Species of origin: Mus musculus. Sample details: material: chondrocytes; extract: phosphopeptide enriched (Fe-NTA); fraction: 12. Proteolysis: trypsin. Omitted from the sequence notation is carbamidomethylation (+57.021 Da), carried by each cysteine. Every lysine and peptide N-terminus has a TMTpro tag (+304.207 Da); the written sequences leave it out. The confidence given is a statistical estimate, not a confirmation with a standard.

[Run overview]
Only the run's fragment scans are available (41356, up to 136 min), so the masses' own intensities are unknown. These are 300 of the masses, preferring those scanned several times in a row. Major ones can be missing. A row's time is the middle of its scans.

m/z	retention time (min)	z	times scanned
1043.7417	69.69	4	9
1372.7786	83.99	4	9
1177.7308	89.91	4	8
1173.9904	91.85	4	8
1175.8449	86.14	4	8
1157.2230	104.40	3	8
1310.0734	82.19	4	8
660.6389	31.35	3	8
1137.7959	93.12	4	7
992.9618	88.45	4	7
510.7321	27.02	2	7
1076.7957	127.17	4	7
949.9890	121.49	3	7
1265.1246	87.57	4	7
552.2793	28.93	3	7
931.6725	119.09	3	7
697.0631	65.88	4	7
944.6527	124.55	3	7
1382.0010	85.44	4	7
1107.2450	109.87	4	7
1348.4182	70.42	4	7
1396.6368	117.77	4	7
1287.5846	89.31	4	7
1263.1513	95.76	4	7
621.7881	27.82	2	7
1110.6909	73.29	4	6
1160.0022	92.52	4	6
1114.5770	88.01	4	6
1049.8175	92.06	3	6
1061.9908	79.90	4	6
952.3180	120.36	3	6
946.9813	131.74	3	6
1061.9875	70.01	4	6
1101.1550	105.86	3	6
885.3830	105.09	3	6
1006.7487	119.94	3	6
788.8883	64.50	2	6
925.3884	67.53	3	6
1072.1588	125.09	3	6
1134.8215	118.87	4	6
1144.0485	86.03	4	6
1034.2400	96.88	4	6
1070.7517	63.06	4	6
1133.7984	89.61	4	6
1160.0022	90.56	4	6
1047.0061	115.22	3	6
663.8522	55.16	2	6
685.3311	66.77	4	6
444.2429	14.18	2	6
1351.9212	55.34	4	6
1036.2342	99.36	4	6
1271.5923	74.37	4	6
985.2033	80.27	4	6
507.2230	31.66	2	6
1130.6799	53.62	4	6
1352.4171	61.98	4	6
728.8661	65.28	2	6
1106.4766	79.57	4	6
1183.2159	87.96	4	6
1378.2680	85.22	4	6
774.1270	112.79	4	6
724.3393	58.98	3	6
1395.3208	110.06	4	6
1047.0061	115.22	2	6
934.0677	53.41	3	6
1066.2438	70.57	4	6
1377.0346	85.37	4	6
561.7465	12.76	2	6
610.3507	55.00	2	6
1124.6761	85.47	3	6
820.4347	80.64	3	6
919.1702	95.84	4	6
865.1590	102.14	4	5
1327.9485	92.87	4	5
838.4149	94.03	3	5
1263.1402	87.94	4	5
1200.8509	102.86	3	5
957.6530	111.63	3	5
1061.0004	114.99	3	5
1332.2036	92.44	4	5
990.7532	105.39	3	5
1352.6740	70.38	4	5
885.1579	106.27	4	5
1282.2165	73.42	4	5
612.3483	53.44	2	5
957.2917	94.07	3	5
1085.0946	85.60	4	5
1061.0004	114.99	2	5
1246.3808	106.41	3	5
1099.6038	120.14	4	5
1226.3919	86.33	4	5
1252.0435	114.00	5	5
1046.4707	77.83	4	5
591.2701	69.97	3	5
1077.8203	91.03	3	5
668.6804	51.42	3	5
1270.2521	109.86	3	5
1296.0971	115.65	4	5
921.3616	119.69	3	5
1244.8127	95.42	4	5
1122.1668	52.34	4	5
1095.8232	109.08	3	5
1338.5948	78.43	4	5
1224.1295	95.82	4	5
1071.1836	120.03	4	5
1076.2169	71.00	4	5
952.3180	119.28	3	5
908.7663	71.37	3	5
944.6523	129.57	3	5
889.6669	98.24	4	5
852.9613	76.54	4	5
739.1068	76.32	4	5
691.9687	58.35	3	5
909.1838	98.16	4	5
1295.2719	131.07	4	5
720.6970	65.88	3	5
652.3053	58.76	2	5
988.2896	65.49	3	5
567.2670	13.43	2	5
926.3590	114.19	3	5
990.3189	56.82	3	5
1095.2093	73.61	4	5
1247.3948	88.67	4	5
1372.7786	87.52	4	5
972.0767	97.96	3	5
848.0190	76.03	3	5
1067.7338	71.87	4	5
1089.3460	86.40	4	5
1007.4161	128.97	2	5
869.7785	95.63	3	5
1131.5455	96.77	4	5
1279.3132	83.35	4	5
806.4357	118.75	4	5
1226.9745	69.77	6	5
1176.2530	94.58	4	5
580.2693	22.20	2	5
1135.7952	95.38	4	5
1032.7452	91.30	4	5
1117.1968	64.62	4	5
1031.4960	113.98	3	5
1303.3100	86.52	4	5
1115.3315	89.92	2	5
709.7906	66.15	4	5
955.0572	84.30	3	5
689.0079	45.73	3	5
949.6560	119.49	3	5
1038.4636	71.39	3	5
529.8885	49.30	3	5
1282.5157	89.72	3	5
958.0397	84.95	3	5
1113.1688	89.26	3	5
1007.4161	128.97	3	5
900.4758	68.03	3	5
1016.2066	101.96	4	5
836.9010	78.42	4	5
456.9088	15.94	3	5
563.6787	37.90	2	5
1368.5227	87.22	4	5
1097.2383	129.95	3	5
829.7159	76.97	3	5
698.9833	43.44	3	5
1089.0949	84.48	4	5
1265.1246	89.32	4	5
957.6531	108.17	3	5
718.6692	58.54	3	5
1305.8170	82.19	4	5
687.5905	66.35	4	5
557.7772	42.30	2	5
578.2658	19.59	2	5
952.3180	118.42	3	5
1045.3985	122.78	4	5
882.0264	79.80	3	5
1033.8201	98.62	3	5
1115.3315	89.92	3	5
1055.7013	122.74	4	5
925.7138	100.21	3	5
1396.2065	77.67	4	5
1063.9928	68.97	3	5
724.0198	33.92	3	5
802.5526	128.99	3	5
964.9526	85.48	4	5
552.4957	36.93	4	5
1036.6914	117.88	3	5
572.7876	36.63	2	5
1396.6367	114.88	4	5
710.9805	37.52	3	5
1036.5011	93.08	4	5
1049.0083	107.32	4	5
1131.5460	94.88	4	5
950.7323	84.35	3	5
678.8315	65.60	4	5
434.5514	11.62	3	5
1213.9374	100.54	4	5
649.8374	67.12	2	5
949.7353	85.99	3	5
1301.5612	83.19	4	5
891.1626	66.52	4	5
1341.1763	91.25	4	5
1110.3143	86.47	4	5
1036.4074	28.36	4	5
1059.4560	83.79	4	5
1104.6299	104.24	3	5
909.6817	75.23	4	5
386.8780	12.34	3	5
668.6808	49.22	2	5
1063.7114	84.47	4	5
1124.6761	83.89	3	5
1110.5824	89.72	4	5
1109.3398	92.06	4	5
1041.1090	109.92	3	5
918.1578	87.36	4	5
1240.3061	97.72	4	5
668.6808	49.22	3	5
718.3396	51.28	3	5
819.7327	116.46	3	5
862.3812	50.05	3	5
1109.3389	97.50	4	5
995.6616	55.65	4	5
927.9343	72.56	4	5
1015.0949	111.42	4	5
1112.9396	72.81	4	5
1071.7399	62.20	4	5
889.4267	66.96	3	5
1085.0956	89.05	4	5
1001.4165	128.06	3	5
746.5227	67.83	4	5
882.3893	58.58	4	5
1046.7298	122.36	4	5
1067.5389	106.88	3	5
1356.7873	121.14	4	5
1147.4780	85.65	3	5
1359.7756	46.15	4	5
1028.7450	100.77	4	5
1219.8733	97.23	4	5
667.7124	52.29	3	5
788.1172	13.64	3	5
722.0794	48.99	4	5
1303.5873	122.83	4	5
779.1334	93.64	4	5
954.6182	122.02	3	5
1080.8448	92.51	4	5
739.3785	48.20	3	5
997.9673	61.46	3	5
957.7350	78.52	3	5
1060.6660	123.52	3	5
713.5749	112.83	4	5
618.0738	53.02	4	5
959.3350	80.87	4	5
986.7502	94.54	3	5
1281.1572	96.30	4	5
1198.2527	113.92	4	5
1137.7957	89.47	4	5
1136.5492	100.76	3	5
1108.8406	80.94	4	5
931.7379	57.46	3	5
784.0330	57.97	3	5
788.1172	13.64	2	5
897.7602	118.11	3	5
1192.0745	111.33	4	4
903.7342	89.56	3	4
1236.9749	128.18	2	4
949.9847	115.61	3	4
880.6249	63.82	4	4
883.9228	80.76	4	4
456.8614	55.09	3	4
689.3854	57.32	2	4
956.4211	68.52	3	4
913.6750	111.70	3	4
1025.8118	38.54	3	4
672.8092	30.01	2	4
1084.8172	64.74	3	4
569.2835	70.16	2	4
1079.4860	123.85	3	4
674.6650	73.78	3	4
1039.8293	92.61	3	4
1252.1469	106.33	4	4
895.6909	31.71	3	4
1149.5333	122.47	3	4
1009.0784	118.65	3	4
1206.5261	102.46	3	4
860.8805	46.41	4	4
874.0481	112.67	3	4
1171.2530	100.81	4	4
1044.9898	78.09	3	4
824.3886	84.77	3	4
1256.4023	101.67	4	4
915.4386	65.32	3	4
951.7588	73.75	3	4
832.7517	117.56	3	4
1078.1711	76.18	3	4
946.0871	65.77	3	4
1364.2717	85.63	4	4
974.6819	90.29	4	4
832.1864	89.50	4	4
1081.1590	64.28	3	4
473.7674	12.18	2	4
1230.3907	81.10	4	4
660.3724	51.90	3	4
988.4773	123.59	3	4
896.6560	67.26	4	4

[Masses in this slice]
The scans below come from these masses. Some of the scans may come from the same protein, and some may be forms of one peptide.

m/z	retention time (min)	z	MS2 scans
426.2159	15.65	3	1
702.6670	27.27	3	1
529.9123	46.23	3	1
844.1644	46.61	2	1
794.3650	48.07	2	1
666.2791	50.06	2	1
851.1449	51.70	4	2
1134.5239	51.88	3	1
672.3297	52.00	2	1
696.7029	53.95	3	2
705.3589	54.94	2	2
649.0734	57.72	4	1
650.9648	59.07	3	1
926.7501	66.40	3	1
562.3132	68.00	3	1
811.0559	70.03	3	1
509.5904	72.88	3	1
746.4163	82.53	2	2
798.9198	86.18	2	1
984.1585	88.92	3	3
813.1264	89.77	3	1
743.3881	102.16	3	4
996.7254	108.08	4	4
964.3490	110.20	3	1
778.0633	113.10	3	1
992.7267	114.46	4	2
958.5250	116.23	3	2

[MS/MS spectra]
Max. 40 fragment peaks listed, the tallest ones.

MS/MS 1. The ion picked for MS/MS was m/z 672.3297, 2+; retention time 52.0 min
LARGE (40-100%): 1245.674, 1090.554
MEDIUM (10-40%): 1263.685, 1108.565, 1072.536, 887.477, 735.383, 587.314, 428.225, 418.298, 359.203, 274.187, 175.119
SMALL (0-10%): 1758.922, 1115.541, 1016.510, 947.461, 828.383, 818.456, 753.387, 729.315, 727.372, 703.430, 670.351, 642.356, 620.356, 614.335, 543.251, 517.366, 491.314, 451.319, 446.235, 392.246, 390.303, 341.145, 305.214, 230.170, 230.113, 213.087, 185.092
Interpreted peaks:
y3: 359.203
b1: 418.298
y1: 175.119
y4-H3PO4: 428.225
b6-H3PO4: 887.477
cleaved tag: 305.214
y8-H3PO4: 828.383
b5: 818.456
b2: 517.366
a1: 390.303
b4: 703.430
y5-H3PO4: 543.251
y7-H3PO4: 729.315
Call: IVGEDS[Phospho]PSR (confidence 0.99)

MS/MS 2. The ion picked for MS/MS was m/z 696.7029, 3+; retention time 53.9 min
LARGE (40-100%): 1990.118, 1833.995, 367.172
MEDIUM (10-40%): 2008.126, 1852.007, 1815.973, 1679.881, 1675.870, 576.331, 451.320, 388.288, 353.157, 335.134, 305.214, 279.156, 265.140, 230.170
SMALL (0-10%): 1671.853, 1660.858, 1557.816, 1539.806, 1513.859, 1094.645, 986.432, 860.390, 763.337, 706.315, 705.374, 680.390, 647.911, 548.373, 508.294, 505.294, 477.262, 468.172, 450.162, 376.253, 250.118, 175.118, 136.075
Interpreted peaks:
y1: 451.320
cleaved tag: 305.214
b2: 477.262
y3: 680.390
b9-H3PO4: 1539.806
b5: 1094.645
y8-H3PO4: 1513.859
Call: GDKGQS[Phospho]FNDK (confidence 0.90)

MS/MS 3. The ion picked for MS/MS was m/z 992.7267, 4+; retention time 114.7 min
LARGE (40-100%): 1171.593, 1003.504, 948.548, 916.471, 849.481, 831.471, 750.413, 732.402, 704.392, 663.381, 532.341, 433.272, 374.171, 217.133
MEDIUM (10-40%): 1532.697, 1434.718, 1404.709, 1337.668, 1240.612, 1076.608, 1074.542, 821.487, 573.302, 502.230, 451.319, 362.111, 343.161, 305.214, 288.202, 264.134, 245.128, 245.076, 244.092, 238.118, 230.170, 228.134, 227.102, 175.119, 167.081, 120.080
Interpreted peaks:
b5: 849.481
b4: 750.413
b4-H2O: 732.402
y8: 916.471
y11: 1171.593
b2: 532.341
b1: 433.272
y6: 704.392
b6: 948.548
b5-H2O: 831.471
b3: 663.381
PF-CO internal: 217.133
PFE internal: 374.171
y9: 1003.504
y14-H3PO4: 1434.718
PF internal: 245.128
y12-H3PO4: 1240.612
y2: 288.202
y1: 175.119
PPS[Phospho] internal: 362.111
y13-H3PO4: 1337.668
immonium F: 120.080
y10: 1074.542
a5: 821.487
DE internal: 245.076
QD internal: 244.092
cleaved tag: 305.214
y14: 1532.697
PFEAG internal: 502.230
b7: 1076.608
EP internal: 227.102
VQ internal: 228.134
VQD internal: 343.161
Call: QVMSVVQDEESGLPFEAGVEPPS[Phospho]PASPDSVTELR (confidence 0.99)

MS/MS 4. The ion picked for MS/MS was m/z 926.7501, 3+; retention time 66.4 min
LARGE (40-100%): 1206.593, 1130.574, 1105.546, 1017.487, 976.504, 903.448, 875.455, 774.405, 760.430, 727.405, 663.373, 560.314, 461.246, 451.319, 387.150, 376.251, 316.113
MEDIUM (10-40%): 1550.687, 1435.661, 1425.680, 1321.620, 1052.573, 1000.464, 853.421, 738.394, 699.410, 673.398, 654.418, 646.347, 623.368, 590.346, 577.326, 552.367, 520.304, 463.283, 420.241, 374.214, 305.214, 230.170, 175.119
Interpreted peaks:
y4: 461.246
y7: 760.430
b6-H3PO4: 774.405
y9: 976.504
b8-H3PO4: 1017.487
b7-H3PO4: 903.448
y11: 1206.593
y5: 560.314
y8: 875.455
b1: 376.251
y10: 1105.546
b9-H3PO4: 1130.574
b5-H3PO4: 646.347
b4: 577.326
cleaved tag: 305.214
y14: 1550.687
b2: 463.283
y1: 175.119
b3: 520.304
y12: 1321.620
y13: 1435.661
y6: 673.398
y3: 374.214
Call: ASGGS[Phospho]QENLDNDTETDSLVSAQR (confidence 0.99)

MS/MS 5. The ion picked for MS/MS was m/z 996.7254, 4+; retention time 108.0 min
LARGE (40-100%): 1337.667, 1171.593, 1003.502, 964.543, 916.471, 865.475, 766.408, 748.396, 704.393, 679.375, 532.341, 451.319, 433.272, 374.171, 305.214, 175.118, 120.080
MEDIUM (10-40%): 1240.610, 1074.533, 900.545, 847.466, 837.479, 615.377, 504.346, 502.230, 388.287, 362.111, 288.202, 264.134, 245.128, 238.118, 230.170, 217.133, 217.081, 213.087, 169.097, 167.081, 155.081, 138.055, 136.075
Compared with scan 3, this peptide measures about 15.99 Da heavier. Shared peaks include that scan's b2, y1, y2, y6, y8, y9, y10 and y11. Shifted by that mass: that scan's b3 to 679.375, b4 to 766.408, b5 to 865.475, b6 to 964.543.
Interpreted peaks:
y11: 1171.593
b5: 865.475
y8: 916.471
y6: 704.393
b3: 679.375
b2: 532.341
b6: 964.543
b1: 433.272
b4-H2O: 748.396
b4: 766.408
PFE internal: 374.171
y9: 1003.502
y1: 175.118
y13-H3PO4: 1337.667
cleaved tag: 305.214
immonium F: 120.080
PF internal: 245.128
PF-CO internal: 217.133
y2: 288.202
b5-H2O: 847.466
b6-CH4SO: 900.545
PPS[Phospho] internal: 362.111
a5: 837.479
y12-H3PO4: 1240.610
PD internal: 213.087
ES internal: 217.081
y10: 1074.533
b3-CH4SO: 615.377
PA internal: 169.097
a2: 504.346
PFEAG internal: 502.230
Call: QVM[Oxidation]SVVQDEESGLPFEAGVEPPS[Phospho]PASPDSVTELR (confidence 0.90)

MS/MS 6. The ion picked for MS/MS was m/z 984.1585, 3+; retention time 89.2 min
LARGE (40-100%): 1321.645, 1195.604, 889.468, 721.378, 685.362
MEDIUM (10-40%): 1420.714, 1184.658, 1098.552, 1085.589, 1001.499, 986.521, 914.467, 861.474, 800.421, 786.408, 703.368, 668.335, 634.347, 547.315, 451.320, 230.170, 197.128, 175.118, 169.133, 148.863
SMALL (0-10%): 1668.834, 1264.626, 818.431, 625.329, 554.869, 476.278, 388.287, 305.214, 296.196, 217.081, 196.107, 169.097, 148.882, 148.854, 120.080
Interpreted peaks:
b8: 889.468
y6: 685.362
y12: 1195.604
b6: 721.378
y14-H3PO4: 1321.645
y11: 1098.552
b10: 1085.589
b6-H2O: 703.368
b9: 986.521
b5: 634.347
PV internal: 197.128
b4: 547.315
PV-CO internal: 169.133
y6-NH3: 668.335
a8: 861.474
y7: 786.408
y1: 175.118
b11: 1184.658
y15-H3PO4: 1420.714
b7-H2O: 800.421
y10: 1001.499
y9: 914.467
PVV internal: 296.196
cleaved tag: 305.214
y13-H3PO4: 1264.626
PA internal: 169.097
y17-H3PO4: 1668.834
immonium F: 120.080
b7: 818.431
b3: 476.278
Call: GGGASSPAPVVFTVGS[Phospho]PPSGATPPQSTR (confidence 0.99)

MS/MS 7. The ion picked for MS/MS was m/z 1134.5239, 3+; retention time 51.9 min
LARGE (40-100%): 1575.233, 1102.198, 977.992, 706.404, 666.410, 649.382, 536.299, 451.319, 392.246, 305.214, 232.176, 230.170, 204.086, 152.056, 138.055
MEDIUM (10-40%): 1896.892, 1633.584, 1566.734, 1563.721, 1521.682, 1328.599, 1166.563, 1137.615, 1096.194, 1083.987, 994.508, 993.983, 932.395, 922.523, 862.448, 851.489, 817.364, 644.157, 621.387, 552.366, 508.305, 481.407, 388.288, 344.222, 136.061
Interpreted peaks:
cleaved tag: 305.214
y1: 451.319
b3: 536.299
y3: 666.410
b1: 392.246
b4: 649.382
b5: 706.404
b10: 1166.563
a4: 621.387
b8: 994.508
y2: 552.366
b19-H3PO4^2: 1083.987
y5: 851.489
y6: 922.523
a3: 508.305
y8: 1137.615
Call: SGSLGSSNGDSDTEREVS[Phospho]DSQAGQNTK (confidence 0.75); alternatively SGSLGSSNGDS[Phospho]DTEREVSDSQAGQNTK (confidence 0.10); alternatively SGSLGSSNGDSDT[Phospho]EREVSDSQAGQNTK (confidence 0.05)
Positional isomers that this scan does not fully resolve.

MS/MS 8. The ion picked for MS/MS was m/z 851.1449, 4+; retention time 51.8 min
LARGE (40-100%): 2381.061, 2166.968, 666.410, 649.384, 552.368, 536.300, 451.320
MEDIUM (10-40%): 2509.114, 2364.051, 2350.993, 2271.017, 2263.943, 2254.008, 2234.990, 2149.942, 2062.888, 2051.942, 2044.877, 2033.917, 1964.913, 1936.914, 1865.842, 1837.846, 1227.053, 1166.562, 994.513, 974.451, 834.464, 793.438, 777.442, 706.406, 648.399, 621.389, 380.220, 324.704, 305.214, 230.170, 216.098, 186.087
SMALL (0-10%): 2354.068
Interpreted peaks:
y1: 451.320
y3: 666.410
y2: 552.368
b19-H3PO4: 2166.968
b4: 649.384
b3: 536.300
b5: 706.406
b17: 2062.888
b17-H3PO4: 1964.913
b20-H3PO4: 2254.008
b6: 793.438
y5-NH3: 834.464
b16-H3PO4: 1865.842
cleaved tag: 305.214
SQ internal: 216.098
b18-H3PO4: 2051.942
y3-H2O: 648.399
b22-H3PO4^2: 1227.053
GQ internal: 186.087
b10: 1166.562
b17-H2O: 2044.877
y3-H2O^2: 324.704
y4-NH3: 777.442
b8: 994.513
a4: 621.389
Call: SGSLGSSNGDS[Phospho]DTEREVSDSQAGQNTK (confidence 0.40); alternatively SGSLGSSNGDSDT[Phospho]EREVSDSQAGQNTK (confidence 0.35); alternatively SGSLGSSNGDSDTEREVS[Phospho]DSQAGQNTK (confidence 0.15); alternatively SGSLGSSNGDSDTEREVSDS[Phospho]QAGQNTK (confidence 0.05)
Positional isomers that this scan does not fully resolve.

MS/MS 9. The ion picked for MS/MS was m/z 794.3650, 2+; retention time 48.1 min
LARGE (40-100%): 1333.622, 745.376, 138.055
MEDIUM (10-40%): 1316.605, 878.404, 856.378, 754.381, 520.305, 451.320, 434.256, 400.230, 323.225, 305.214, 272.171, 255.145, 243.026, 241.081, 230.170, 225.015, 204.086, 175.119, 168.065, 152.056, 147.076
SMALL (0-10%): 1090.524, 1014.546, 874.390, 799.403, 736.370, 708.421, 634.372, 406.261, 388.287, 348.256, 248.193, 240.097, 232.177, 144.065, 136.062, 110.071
Interpreted peaks:
p-H3PO4^2: 745.376
cleaved tag: 305.214
y2: 272.171
y1: 175.119
y2-NH3: 255.145
y7-H3PO4: 856.378
y3: 400.230
b7-H3PO4: 1090.524
b1: 406.261
b3: 634.372
Call: TLDS[Phospho]EEEQPR (confidence 0.99)

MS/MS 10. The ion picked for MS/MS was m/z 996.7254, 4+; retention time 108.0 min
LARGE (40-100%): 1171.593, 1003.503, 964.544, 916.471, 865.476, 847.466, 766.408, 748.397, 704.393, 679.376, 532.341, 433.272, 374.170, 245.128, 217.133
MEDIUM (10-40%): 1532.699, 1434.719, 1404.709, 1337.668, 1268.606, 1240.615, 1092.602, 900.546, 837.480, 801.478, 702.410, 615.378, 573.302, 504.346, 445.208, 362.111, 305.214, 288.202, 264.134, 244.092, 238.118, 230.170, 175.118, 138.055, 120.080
The same precursor as scan 5 and at about the same time. Shared peaks include scan 5's b5, b6, y1, y2, y6, y8, y9 and y11.
Interpreted peaks:
y11: 1171.593
y8: 916.471
y6: 704.393
b5: 865.476
b2: 532.341
b3: 679.376
b4-H2O: 748.397
b1: 433.272
PFE internal: 374.170
y9: 1003.503
b4: 766.408
b6: 964.544
PF-CO internal: 217.133
PF internal: 245.128
b5-H2O: 847.466
y13-H3PO4: 1337.668
y2: 288.202
y12-H3PO4: 1240.615
PPS[Phospho] internal: 362.111
y1: 175.118
y14-H3PO4: 1434.719
b4-CH4SO: 702.410
PFEA internal: 445.208
b5-CH4SO: 801.478
a5: 837.480
immonium F: 120.080
b6-CH4SO: 900.546
a2: 504.346
b3-CH4SO: 615.378
b7: 1092.602
QD internal: 244.092
y14: 1532.699
cleaved tag: 305.214
Call: QVM[Oxidation]SVVQDEESGLPFEAGVEPPS[Phospho]PASPDSVTELR (confidence 0.90)

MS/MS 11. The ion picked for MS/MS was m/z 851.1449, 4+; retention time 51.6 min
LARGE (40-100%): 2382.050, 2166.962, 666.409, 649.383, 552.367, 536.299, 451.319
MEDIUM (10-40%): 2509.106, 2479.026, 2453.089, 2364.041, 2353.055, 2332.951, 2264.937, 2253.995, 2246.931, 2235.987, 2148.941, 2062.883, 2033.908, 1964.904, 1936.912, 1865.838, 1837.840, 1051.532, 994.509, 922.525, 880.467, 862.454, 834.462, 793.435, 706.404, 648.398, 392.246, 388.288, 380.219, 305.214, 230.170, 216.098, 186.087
Interpreted peaks:
y1: 451.319
y3: 666.409
y2: 552.367
b4: 649.383
b19-H3PO4: 2166.962
b3: 536.299
b21-H3PO4: 2382.050
b5: 706.404
b17-H3PO4: 1964.904
b16-H3PO4: 1865.838
b17: 2062.883
y5-NH3: 834.462
b20-H3PO4: 2253.995
b6: 793.435
b19: 2264.937
y17: 2235.987
b22-H3PO4: 2453.089
y6: 922.525
b7: 880.467
cleaved tag: 305.214
b1: 392.246
y3-H2O: 648.398
b8: 994.509
SQ internal: 216.098
GQ internal: 186.087
b9: 1051.532
b19-H2O: 2246.931
y13^2: 862.454
Call: SGSLGSSNGDS[Phospho]DTEREVSDSQAGQNTK (confidence 0.35); alternatively SGSLGSSNGDSDTEREVS[Phospho]DSQAGQNTK (confidence 0.35); alternatively SGSLGSSNGDSDTEREVSDS[Phospho]QAGQNTK (confidence 0.15); alternatively SGSLGSSNGDSDT[Phospho]EREVSDSQAGQNTK (confidence 0.10)
Positional isomers that this scan does not fully resolve.

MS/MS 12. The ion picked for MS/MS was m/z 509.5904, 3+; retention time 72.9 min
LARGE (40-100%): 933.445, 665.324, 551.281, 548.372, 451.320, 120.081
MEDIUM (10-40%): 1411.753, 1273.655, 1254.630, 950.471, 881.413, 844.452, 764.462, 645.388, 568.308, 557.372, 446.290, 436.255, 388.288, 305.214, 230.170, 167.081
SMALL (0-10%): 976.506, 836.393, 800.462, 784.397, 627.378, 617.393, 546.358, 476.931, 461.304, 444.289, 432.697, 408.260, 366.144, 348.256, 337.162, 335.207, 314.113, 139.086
Interpreted peaks:
y1: 451.320
y2: 548.372
b3: 665.324
b2: 551.281
immonium F: 120.081
b1: 436.255
cleaved tag: 305.214
y4-H3PO4: 764.462
b5-H3PO4: 881.413
a1: 408.260
y3-H3PO4: 617.393
p-H3PO4^3: 476.931
Call: MDNFS[Phospho]PK (confidence 0.99)

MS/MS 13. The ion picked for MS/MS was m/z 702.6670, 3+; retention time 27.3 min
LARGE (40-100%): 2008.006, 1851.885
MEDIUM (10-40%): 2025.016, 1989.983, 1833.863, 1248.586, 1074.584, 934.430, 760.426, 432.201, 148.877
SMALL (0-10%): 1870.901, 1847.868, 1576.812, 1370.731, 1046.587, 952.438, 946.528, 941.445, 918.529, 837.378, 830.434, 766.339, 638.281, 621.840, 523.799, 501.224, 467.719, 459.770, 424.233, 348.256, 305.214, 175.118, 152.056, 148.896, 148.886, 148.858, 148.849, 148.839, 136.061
Interpreted peaks:
b7: 1074.584
y8-H3PO4: 934.430
b4: 760.426
y3: 432.201
y11-H3PO4: 1248.586
b12-H3PO4: 1576.812
b10: 1370.731
y1: 175.118
y5-H3PO4: 638.281
b5^2: 424.233
b9^2: 621.840
y8-H3PO4^2: 467.719
a6: 918.529
b6: 946.528
cleaved tag: 305.214
y4-H3PO4: 501.224
y7-H3PO4: 837.378
b5-NH3: 830.434
y6-H3PO4: 766.339
a7: 1046.587
Call: RPSDSVQPAQHS[Phospho]PCR (confidence 0.99)

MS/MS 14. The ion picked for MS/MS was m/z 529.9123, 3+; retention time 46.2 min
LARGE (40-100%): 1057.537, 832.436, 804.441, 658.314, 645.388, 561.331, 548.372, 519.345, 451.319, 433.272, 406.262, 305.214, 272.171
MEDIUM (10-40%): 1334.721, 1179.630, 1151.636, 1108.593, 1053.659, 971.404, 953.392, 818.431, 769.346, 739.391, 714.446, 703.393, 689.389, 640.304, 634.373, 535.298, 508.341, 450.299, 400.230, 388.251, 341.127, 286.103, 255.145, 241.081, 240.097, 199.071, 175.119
The same neutral mass as scan 9, in a different charge state, but 2 min earlier. The peaks in common include scan 9's b1, b3, y1, y2 and y3.
Interpreted peaks:
b1: 406.262
b2: 519.345
y5: 658.314
y2: 272.171
cleaved tag: 305.214
b5-H3PO4: 832.436
y3: 400.230
b3: 634.373
y8-H3PO4: 971.404
y2-NH3: 255.145
y5-H2O: 640.304
b4-H3PO4: 703.393
y1: 175.119
y6-H2O: 769.346
Call: TLDS[Phospho]EEEQPR (confidence 0.99)

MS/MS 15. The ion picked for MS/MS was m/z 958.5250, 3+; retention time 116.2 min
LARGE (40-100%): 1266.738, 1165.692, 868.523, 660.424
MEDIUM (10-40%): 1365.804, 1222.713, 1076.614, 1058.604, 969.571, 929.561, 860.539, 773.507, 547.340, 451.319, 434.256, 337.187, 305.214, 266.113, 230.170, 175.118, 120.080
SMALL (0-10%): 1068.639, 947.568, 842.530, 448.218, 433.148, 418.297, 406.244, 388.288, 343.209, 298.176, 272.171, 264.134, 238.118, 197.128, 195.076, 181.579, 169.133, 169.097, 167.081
Interpreted peaks:
y11: 1165.692
y12: 1266.738
b3: 660.424
y8: 868.523
b7: 1076.614
b2: 547.340
b4: 773.507
b7-H2O: 1058.604
b6-H2O: 929.561
b5: 860.539
b1: 434.256
cleaved tag: 305.214
y13: 1365.804
y9: 969.571
y1: 175.118
PV-CO internal: 169.133
VTP internal: 298.176
y3: 343.209
y2: 272.171
PA internal: 169.097
PV internal: 197.128
b5-H2O: 842.530
PS[Phospho]PA internal: 433.148
b6: 947.568
y10: 1068.639
Call: ELILSSEPS[Phospho]PAVTPVTPTTLIAPR (confidence 0.99)

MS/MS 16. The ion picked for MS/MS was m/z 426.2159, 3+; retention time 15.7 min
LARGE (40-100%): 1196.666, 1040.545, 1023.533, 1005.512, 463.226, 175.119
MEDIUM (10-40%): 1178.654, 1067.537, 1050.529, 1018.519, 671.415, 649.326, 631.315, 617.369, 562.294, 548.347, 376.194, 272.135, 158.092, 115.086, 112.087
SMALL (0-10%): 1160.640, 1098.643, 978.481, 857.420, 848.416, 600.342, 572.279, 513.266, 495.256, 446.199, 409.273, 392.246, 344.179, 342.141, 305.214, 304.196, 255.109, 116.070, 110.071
Interpreted peaks:
y4: 463.226
y1: 175.119
y6-H3PO4: 631.315
b3-H3PO4: 617.369
y5: 562.294
b2: 548.347
immonium R-NH3: 112.087
y3: 376.194
y1-NH3: 158.092
y2-NH3: 272.135
b1: 392.246
cleaved tag: 305.214
y4-NH3: 446.199
Call: SRS[Phospho]VSSNR (confidence 0.98)

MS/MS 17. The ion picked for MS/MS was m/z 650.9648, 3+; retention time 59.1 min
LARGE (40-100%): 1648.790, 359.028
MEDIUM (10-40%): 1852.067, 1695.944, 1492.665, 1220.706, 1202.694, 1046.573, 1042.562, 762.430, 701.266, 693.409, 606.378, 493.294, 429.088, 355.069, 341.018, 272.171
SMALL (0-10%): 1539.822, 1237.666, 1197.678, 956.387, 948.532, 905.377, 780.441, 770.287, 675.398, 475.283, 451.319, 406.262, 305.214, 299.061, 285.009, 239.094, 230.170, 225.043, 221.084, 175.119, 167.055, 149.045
Interpreted peaks:
b13-H3PO4: 1648.790
PGRDCD internal: 701.266
b2: 493.294
b3: 606.378
b5-H2O: 762.430
b4: 693.409
b5: 780.441
b7-H3PO4: 948.532
y8: 905.377
b4-H2O: 675.398
b2-H2O: 475.283
cleaved tag: 305.214
b1: 406.262
Call: TSLSSVS[Phospho]PGRDCDVS (confidence 0.98)

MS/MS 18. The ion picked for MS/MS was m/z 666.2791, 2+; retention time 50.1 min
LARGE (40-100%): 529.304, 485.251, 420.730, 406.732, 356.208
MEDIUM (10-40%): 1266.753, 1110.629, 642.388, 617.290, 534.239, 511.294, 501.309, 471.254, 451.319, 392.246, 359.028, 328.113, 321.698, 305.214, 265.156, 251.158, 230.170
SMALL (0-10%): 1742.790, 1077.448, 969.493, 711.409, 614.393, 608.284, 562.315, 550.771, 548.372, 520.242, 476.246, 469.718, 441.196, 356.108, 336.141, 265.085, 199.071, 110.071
Interpreted peaks:
b6-H3PO4^2: 485.251
b2: 529.304
b5-H3PO4^2: 420.730
b4-H3PO4^2: 356.208
b1: 392.246
a2: 501.309
b6^2: 534.239
b3: 642.388
b2-H2O: 511.294
cleaved tag: 305.214
p-H3PO4^2: 617.290
y2: 265.085
b7-H3PO4^2: 550.771
b6-H3PO4: 969.493
immonium H: 110.071
a3: 614.393
b4-H3PO4: 711.409
b5^2: 469.718
Call: SHIS[Phospho]EEMD (confidence 0.99)

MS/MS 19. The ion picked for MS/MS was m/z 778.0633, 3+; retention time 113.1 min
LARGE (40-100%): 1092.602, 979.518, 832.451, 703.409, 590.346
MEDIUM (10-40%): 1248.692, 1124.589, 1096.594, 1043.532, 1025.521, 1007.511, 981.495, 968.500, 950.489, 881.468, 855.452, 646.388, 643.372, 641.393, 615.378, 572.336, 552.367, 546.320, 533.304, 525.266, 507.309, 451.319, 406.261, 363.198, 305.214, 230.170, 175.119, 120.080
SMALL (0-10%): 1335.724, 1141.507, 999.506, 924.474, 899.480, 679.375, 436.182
Interpreted peaks:
b3-H3PO4: 590.346
y9: 979.518
y10: 1092.602
y7: 703.409
y8: 832.451
y5: 533.304
immonium F: 120.080
y3: 363.198
y1: 175.119
cleaved tag: 305.214
b1: 406.261
y12: 1248.692
b2: 507.309
b8-H3PO4: 1043.532
y6: 646.388
b8: 1141.507
y13: 1335.724
b6-H3PO4: 899.480
Call: TTT[Phospho]PPDSGVLFEGLGISTR (confidence 0.98)

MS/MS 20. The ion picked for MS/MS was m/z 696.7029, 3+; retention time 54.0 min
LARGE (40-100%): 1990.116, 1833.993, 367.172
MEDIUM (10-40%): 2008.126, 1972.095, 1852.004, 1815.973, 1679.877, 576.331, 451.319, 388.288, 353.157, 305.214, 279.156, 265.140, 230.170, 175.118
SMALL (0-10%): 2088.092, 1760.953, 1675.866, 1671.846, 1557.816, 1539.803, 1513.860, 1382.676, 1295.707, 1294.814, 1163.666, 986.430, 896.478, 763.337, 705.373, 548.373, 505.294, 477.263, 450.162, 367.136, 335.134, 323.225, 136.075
Interpreted peaks:
y1: 451.319
cleaved tag: 305.214
b2: 477.263
b6-H3PO4: 1163.666
b9-H3PO4: 1539.803
y5-H3PO4: 896.478
y8-H3PO4: 1513.860
p: 2088.092
Call: GDKGQS[Phospho]FNDK (confidence 0.90)

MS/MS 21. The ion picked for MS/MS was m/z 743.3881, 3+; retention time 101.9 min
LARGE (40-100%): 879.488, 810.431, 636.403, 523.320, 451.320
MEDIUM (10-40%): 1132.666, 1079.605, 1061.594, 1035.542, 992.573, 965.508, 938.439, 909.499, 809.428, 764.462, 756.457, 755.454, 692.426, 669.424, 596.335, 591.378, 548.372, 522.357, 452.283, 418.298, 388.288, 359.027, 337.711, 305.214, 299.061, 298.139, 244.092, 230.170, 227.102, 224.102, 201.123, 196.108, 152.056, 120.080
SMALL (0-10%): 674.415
Interpreted peaks:
y1: 451.320
b5: 810.431
y2: 522.357
cleaved tag: 305.214
b6: 909.499
immonium F: 120.080
b8-H3PO4: 1035.542
y4: 756.457
b3: 596.335
y3: 669.424
Call: AYGVDVGS[Phospho]PEISFAK (confidence 0.99)

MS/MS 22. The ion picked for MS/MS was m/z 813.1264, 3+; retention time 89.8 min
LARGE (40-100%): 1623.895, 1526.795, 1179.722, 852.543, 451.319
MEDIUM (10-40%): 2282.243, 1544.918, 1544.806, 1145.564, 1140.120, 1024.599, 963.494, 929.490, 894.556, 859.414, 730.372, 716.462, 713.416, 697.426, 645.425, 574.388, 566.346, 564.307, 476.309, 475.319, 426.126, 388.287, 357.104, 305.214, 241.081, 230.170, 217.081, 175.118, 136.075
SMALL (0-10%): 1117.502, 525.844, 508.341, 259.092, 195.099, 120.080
Interpreted peaks:
y1: 451.319
b5: 1179.722
b2: 852.543
b9: 1623.895
cleaved tag: 305.214
y2: 566.346
b7^2: 697.426
b3^2: 476.309
y7: 1145.564
y3: 713.416
y5: 929.490
immonium F: 120.080
b4^2: 525.844
Call: KDVVELTDDTFDK (confidence 0.99)

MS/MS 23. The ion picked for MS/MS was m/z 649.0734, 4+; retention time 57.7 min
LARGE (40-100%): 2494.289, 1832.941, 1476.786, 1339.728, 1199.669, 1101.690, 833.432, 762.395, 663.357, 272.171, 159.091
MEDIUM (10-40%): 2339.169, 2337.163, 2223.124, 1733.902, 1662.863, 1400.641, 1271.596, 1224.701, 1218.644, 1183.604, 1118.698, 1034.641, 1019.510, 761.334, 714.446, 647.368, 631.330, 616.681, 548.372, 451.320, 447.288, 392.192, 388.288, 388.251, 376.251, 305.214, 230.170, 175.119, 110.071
Interpreted peaks:
y2: 272.171
y10-H3PO4: 1476.786
b6: 833.432
b5: 762.395
y9-H3PO4: 1339.728
y6-H3PO4: 663.357
b11: 1832.941
immonium W: 159.091
immonium H: 110.071
b7: 1019.510
cleaved tag: 305.214
y8-H3PO4: 1224.701
b9: 1271.596
y1: 175.119
b4: 647.368
b2: 447.288
b10: 1400.641
y11-H3PO4: 1662.863
y6: 761.334
b1: 376.251
y12-H3PO4: 1733.902
Call: AAAEDAWHDEKPPQS[Phospho]PR (confidence 0.99)

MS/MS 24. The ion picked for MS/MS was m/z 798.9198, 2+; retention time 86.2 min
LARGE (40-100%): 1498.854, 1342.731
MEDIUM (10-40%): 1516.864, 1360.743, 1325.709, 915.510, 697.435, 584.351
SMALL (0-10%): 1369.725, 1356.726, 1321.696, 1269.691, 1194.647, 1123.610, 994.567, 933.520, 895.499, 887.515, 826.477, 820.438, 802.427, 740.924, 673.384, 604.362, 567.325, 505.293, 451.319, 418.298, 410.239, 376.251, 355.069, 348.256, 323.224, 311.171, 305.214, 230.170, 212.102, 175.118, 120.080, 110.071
Interpreted peaks:
y5: 584.351
y6: 697.435
b6-H3PO4: 915.510
y1: 175.118
b5-H3PO4: 802.427
y9-H3PO4: 994.567
b1: 376.251
b2: 505.293
y10-H3PO4: 1123.610
PNV internal: 311.171
cleaved tag: 305.214
y7: 826.477
y8-H3PO4: 895.499
y5-NH3: 567.325
b4-H3PO4: 673.384
a1: 348.256
b3: 604.362
PNVV internal: 410.239
Call: AEVS[Phospho]ELPNVVR (confidence 0.99)

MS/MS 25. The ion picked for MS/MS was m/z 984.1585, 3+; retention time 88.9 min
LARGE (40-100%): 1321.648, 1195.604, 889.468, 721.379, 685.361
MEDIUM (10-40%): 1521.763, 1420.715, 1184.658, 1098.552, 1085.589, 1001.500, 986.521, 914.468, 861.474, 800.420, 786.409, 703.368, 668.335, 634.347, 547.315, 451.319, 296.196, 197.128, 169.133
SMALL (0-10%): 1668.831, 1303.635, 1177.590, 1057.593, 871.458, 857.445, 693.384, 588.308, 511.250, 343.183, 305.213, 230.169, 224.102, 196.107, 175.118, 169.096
Same precursor as scan 6 and at about the same time. The peaks in common include that scan's b11, y1, y6, y7, y9, y10, y11 and y12.
Interpreted peaks:
b8: 889.468
y6: 685.361
y12: 1195.604
b6: 721.379
y14-H3PO4: 1321.648
b6-H2O: 703.368
y11: 1098.552
b10: 1085.589
b9: 986.521
b5: 634.347
y6-NH3: 668.335
PV-CO internal: 169.133
PV internal: 197.128
a8: 861.474
b4: 547.315
b7-H2O: 800.420
y7: 786.409
y10: 1001.500
y15-H3PO4: 1420.715
y16-H3PO4: 1521.763
b11: 1184.658
y9: 914.468
PVV internal: 296.196
y17-H3PO4: 1668.831
y1: 175.118
PPQST internal: 511.250
a6: 693.384
y12-H2O: 1177.590
y6^2: 343.183
cleaved tag: 305.213
y5: 588.308
a10: 1057.593
PA internal: 169.096
b8-H2O: 871.458
y8: 857.445
Call: GGGASSPAPVVFTVGS[Phospho]PPSGATPPQSTR (confidence 0.99)

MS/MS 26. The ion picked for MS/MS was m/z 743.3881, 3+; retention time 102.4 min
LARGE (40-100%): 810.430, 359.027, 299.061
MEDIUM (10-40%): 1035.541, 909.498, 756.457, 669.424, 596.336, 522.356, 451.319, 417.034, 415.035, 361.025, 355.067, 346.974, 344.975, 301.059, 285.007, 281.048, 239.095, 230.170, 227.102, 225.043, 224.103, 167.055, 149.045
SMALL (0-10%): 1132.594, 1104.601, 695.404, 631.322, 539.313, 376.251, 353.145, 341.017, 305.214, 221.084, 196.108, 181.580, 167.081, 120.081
The same precursor as scan 21. The peaks in common include scan 21's b3, b5, b6, y1, y2, y3 and y4.
Interpreted peaks:
b5: 810.430
y1: 451.319
y4: 756.457
b6: 909.498
y2: 522.356
y3: 669.424
b8-H3PO4: 1035.541
b3: 596.336
immonium F: 120.081
b1: 376.251
b9-H3PO4: 1132.594
cleaved tag: 305.214
b4: 695.404
b2: 539.313
Call: AYGVDVGS[Phospho]PEISFAK (confidence 0.99)

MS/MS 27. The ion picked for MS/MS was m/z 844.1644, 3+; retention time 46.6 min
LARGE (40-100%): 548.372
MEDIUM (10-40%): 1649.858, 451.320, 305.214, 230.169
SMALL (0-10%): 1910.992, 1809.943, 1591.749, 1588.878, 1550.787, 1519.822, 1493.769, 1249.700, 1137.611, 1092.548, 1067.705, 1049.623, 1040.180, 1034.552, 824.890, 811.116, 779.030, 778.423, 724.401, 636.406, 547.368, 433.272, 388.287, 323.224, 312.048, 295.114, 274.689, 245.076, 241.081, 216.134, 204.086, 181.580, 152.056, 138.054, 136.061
Interpreted peaks: nothing assigned
Call: not identified

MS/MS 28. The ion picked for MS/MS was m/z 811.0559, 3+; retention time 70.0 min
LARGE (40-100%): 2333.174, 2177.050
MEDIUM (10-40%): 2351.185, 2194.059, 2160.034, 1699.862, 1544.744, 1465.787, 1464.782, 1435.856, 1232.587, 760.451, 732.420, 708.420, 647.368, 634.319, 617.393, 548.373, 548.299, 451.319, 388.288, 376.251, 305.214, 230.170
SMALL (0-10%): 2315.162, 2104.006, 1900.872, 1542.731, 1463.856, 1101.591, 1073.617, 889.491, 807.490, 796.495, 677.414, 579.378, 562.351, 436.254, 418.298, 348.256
Interpreted peaks:
y1: 451.319
b3-H3PO4: 634.319
y11: 1699.862
cleaved tag: 305.214
y3: 708.420
b8-H3PO4: 1232.587
y2: 579.378
b1: 436.254
y6: 1101.591
y4: 807.490
y2-NH3: 562.351
Call: MES[Phospho]PERTDMYVEQK (confidence 0.98)

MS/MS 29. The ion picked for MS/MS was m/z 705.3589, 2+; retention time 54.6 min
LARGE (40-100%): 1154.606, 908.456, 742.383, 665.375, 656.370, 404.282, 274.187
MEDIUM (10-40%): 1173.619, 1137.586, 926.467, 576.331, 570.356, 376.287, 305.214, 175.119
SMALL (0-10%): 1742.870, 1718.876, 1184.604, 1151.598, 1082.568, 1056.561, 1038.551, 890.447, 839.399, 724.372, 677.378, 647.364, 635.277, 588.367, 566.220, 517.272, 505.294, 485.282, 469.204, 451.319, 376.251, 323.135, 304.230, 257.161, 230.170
Interpreted peaks:
y2: 274.187
b1: 404.282
y9-H3PO4: 908.456
p-H3PO4^2: 656.370
y7: 742.383
a1: 376.287
b3-H3PO4: 570.356
cleaved tag: 305.214
y1: 175.119
b8-H3PO4: 1038.551
y5: 517.272
y2-NH3: 257.161
PQGAD internal: 469.204
y7-H2O: 724.372
Call: VPS[Phospho]PQGADVR (confidence 0.99)

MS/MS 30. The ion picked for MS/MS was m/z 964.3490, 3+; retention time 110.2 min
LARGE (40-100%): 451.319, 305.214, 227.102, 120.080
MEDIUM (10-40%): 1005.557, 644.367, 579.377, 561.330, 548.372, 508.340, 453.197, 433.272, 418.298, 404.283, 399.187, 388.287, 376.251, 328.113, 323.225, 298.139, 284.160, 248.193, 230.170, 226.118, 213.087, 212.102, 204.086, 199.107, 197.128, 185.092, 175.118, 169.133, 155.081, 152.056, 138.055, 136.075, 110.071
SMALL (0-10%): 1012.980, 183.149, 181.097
Interpreted peaks: nothing assigned
Call: none found

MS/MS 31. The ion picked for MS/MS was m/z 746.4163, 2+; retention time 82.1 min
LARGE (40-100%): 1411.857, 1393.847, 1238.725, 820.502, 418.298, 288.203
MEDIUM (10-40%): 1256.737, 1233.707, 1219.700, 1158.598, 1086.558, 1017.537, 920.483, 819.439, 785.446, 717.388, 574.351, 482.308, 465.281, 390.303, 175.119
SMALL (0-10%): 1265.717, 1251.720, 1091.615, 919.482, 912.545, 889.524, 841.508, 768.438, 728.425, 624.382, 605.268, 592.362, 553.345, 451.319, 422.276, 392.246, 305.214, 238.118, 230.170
Interpreted peaks:
y2: 288.203
y8: 820.502
b3-H3PO4: 574.351
y4: 482.308
y1: 175.119
y4-NH3: 465.281
b7-H3PO4: 912.545
cleaved tag: 305.214
b1: 392.246
y6: 624.382
y5: 553.345
b6-H3PO4: 841.508
y9-H3PO4: 889.524
Call: SLS[Phospho]PVAAPPLR (confidence 0.99)

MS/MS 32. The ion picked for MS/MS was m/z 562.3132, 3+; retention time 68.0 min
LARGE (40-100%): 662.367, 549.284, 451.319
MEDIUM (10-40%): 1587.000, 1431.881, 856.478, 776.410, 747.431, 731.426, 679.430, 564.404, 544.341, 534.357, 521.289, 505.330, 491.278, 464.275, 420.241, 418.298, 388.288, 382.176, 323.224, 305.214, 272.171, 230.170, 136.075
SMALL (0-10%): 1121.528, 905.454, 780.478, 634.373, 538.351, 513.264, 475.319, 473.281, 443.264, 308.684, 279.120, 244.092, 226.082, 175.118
Interpreted peaks:
y1: 451.319
b2: 549.284
b3: 662.367
y2: 564.404
b4: 776.410
y3: 679.430
cleaved tag: 305.214
b1: 420.241
a2: 521.289
y4: 780.478
b7: 1121.528
NE internal: 244.092
b5: 905.454
NE-H2O internal: 226.082
a3: 634.373
Call: DEINETDLK (confidence 0.99)

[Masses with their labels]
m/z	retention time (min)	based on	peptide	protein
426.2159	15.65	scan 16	SRS[Phospho]VSSNR	Topors
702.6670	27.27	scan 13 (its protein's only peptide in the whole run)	RPSDSVQPAQHS[Phospho]PCR	Rtkn (rests on one peptide)
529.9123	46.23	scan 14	TLDS[Phospho]EEEQPR	Hirip3
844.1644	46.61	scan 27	unlabelled	-
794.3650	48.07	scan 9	TLDS[Phospho]EEEQPR	Hirip3
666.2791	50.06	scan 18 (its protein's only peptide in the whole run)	SHIS[Phospho]EEMD	Srsf1 (rests on one peptide)
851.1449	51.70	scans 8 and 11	SGSLGSSNGDS[Phospho]DTEREVSDSQAGQNTK (site uncertain)	Hirip3
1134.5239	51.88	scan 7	SGSLGSSNGDSDTEREVS[Phospho]DSQAGQNTK (site uncertain)	Hirip3
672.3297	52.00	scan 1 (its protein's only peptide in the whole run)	IVGEDS[Phospho]PSR	Ncor2 (rests on one peptide)
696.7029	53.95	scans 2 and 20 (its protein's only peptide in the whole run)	GDKGQS[Phospho]FNDK	Dlg1 (rests on one peptide)
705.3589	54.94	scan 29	VPS[Phospho]PQGADVR	Ulk1
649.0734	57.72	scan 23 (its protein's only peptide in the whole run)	AAAEDAWHDEKPPQS[Phospho]PR	Tspyl5 (rests on one peptide)
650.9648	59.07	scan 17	TSLSSVS[Phospho]PGRDCDVS	Topors
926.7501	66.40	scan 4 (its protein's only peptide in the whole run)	ASGGS[Phospho]QENLDNDTETDSLVSAQR	Dvl3 (rests on one peptide)
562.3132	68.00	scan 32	DEINETDLK	Slc3a2
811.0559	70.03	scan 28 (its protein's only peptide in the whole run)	MES[Phospho]PERTDMYVEQK	Zbtb34 (rests on one peptide)
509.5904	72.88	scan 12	MDNFS[Phospho]PK	Topors
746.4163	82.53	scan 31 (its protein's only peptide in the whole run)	SLS[Phospho]PVAAPPLR	Rbm15b (rests on one peptide)
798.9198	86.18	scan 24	AEVS[Phospho]ELPNVVR	Gars1
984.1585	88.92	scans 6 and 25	GGGASSPAPVVFTVGS[Phospho]PPSGATPPQSTR	Ulk1
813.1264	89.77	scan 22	KDVVELTDDTFDK	Pdia6
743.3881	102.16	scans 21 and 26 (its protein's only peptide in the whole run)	AYGVDVGS[Phospho]PEISFAK	Fryl (rests on one peptide)
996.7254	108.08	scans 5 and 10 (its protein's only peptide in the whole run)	QVM[Oxidation]SVVQDEESGLPFEAGVEPPS[Phospho]PASPDSVTELR	Niban2 (rests on one peptide)
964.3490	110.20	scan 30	unlabelled	-
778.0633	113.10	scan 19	TTT[Phospho]PPDSGVLFEGLGISTR	Topors
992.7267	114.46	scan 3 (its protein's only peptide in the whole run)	QVMSVVQDEESGLPFEAGVEPPS[Phospho]PASPDSVTELR	Niban2 (rests on one peptide)
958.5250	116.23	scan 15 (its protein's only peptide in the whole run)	ELILSSEPS[Phospho]PAVTPVTPTTLIAPR	Snx2 (rests on one peptide)

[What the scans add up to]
- Scans 6, 25 and 29: 2 peptides of Serine/threonine-protein kinase (Ulk1, Q6PB82). These scans cover residues 525-534 and 748-775 of its 1057 residues.
- Scans 7, 8, 9, 11 and 14: 2 peptides of HIRA-interacting protein 3 (Hirip3, Q8BLH7). These scans cover residues 379-405 and 572-581 of its 601 residues.
- Scans 12, 16, 17 and 19: 4 peptides of E3 ubiquitin-protein ligase Topors (Topors, Q80Z37). These scans cover residues 78-84, 205-223, 768-775 and 1019-1033 of its 1033 residues.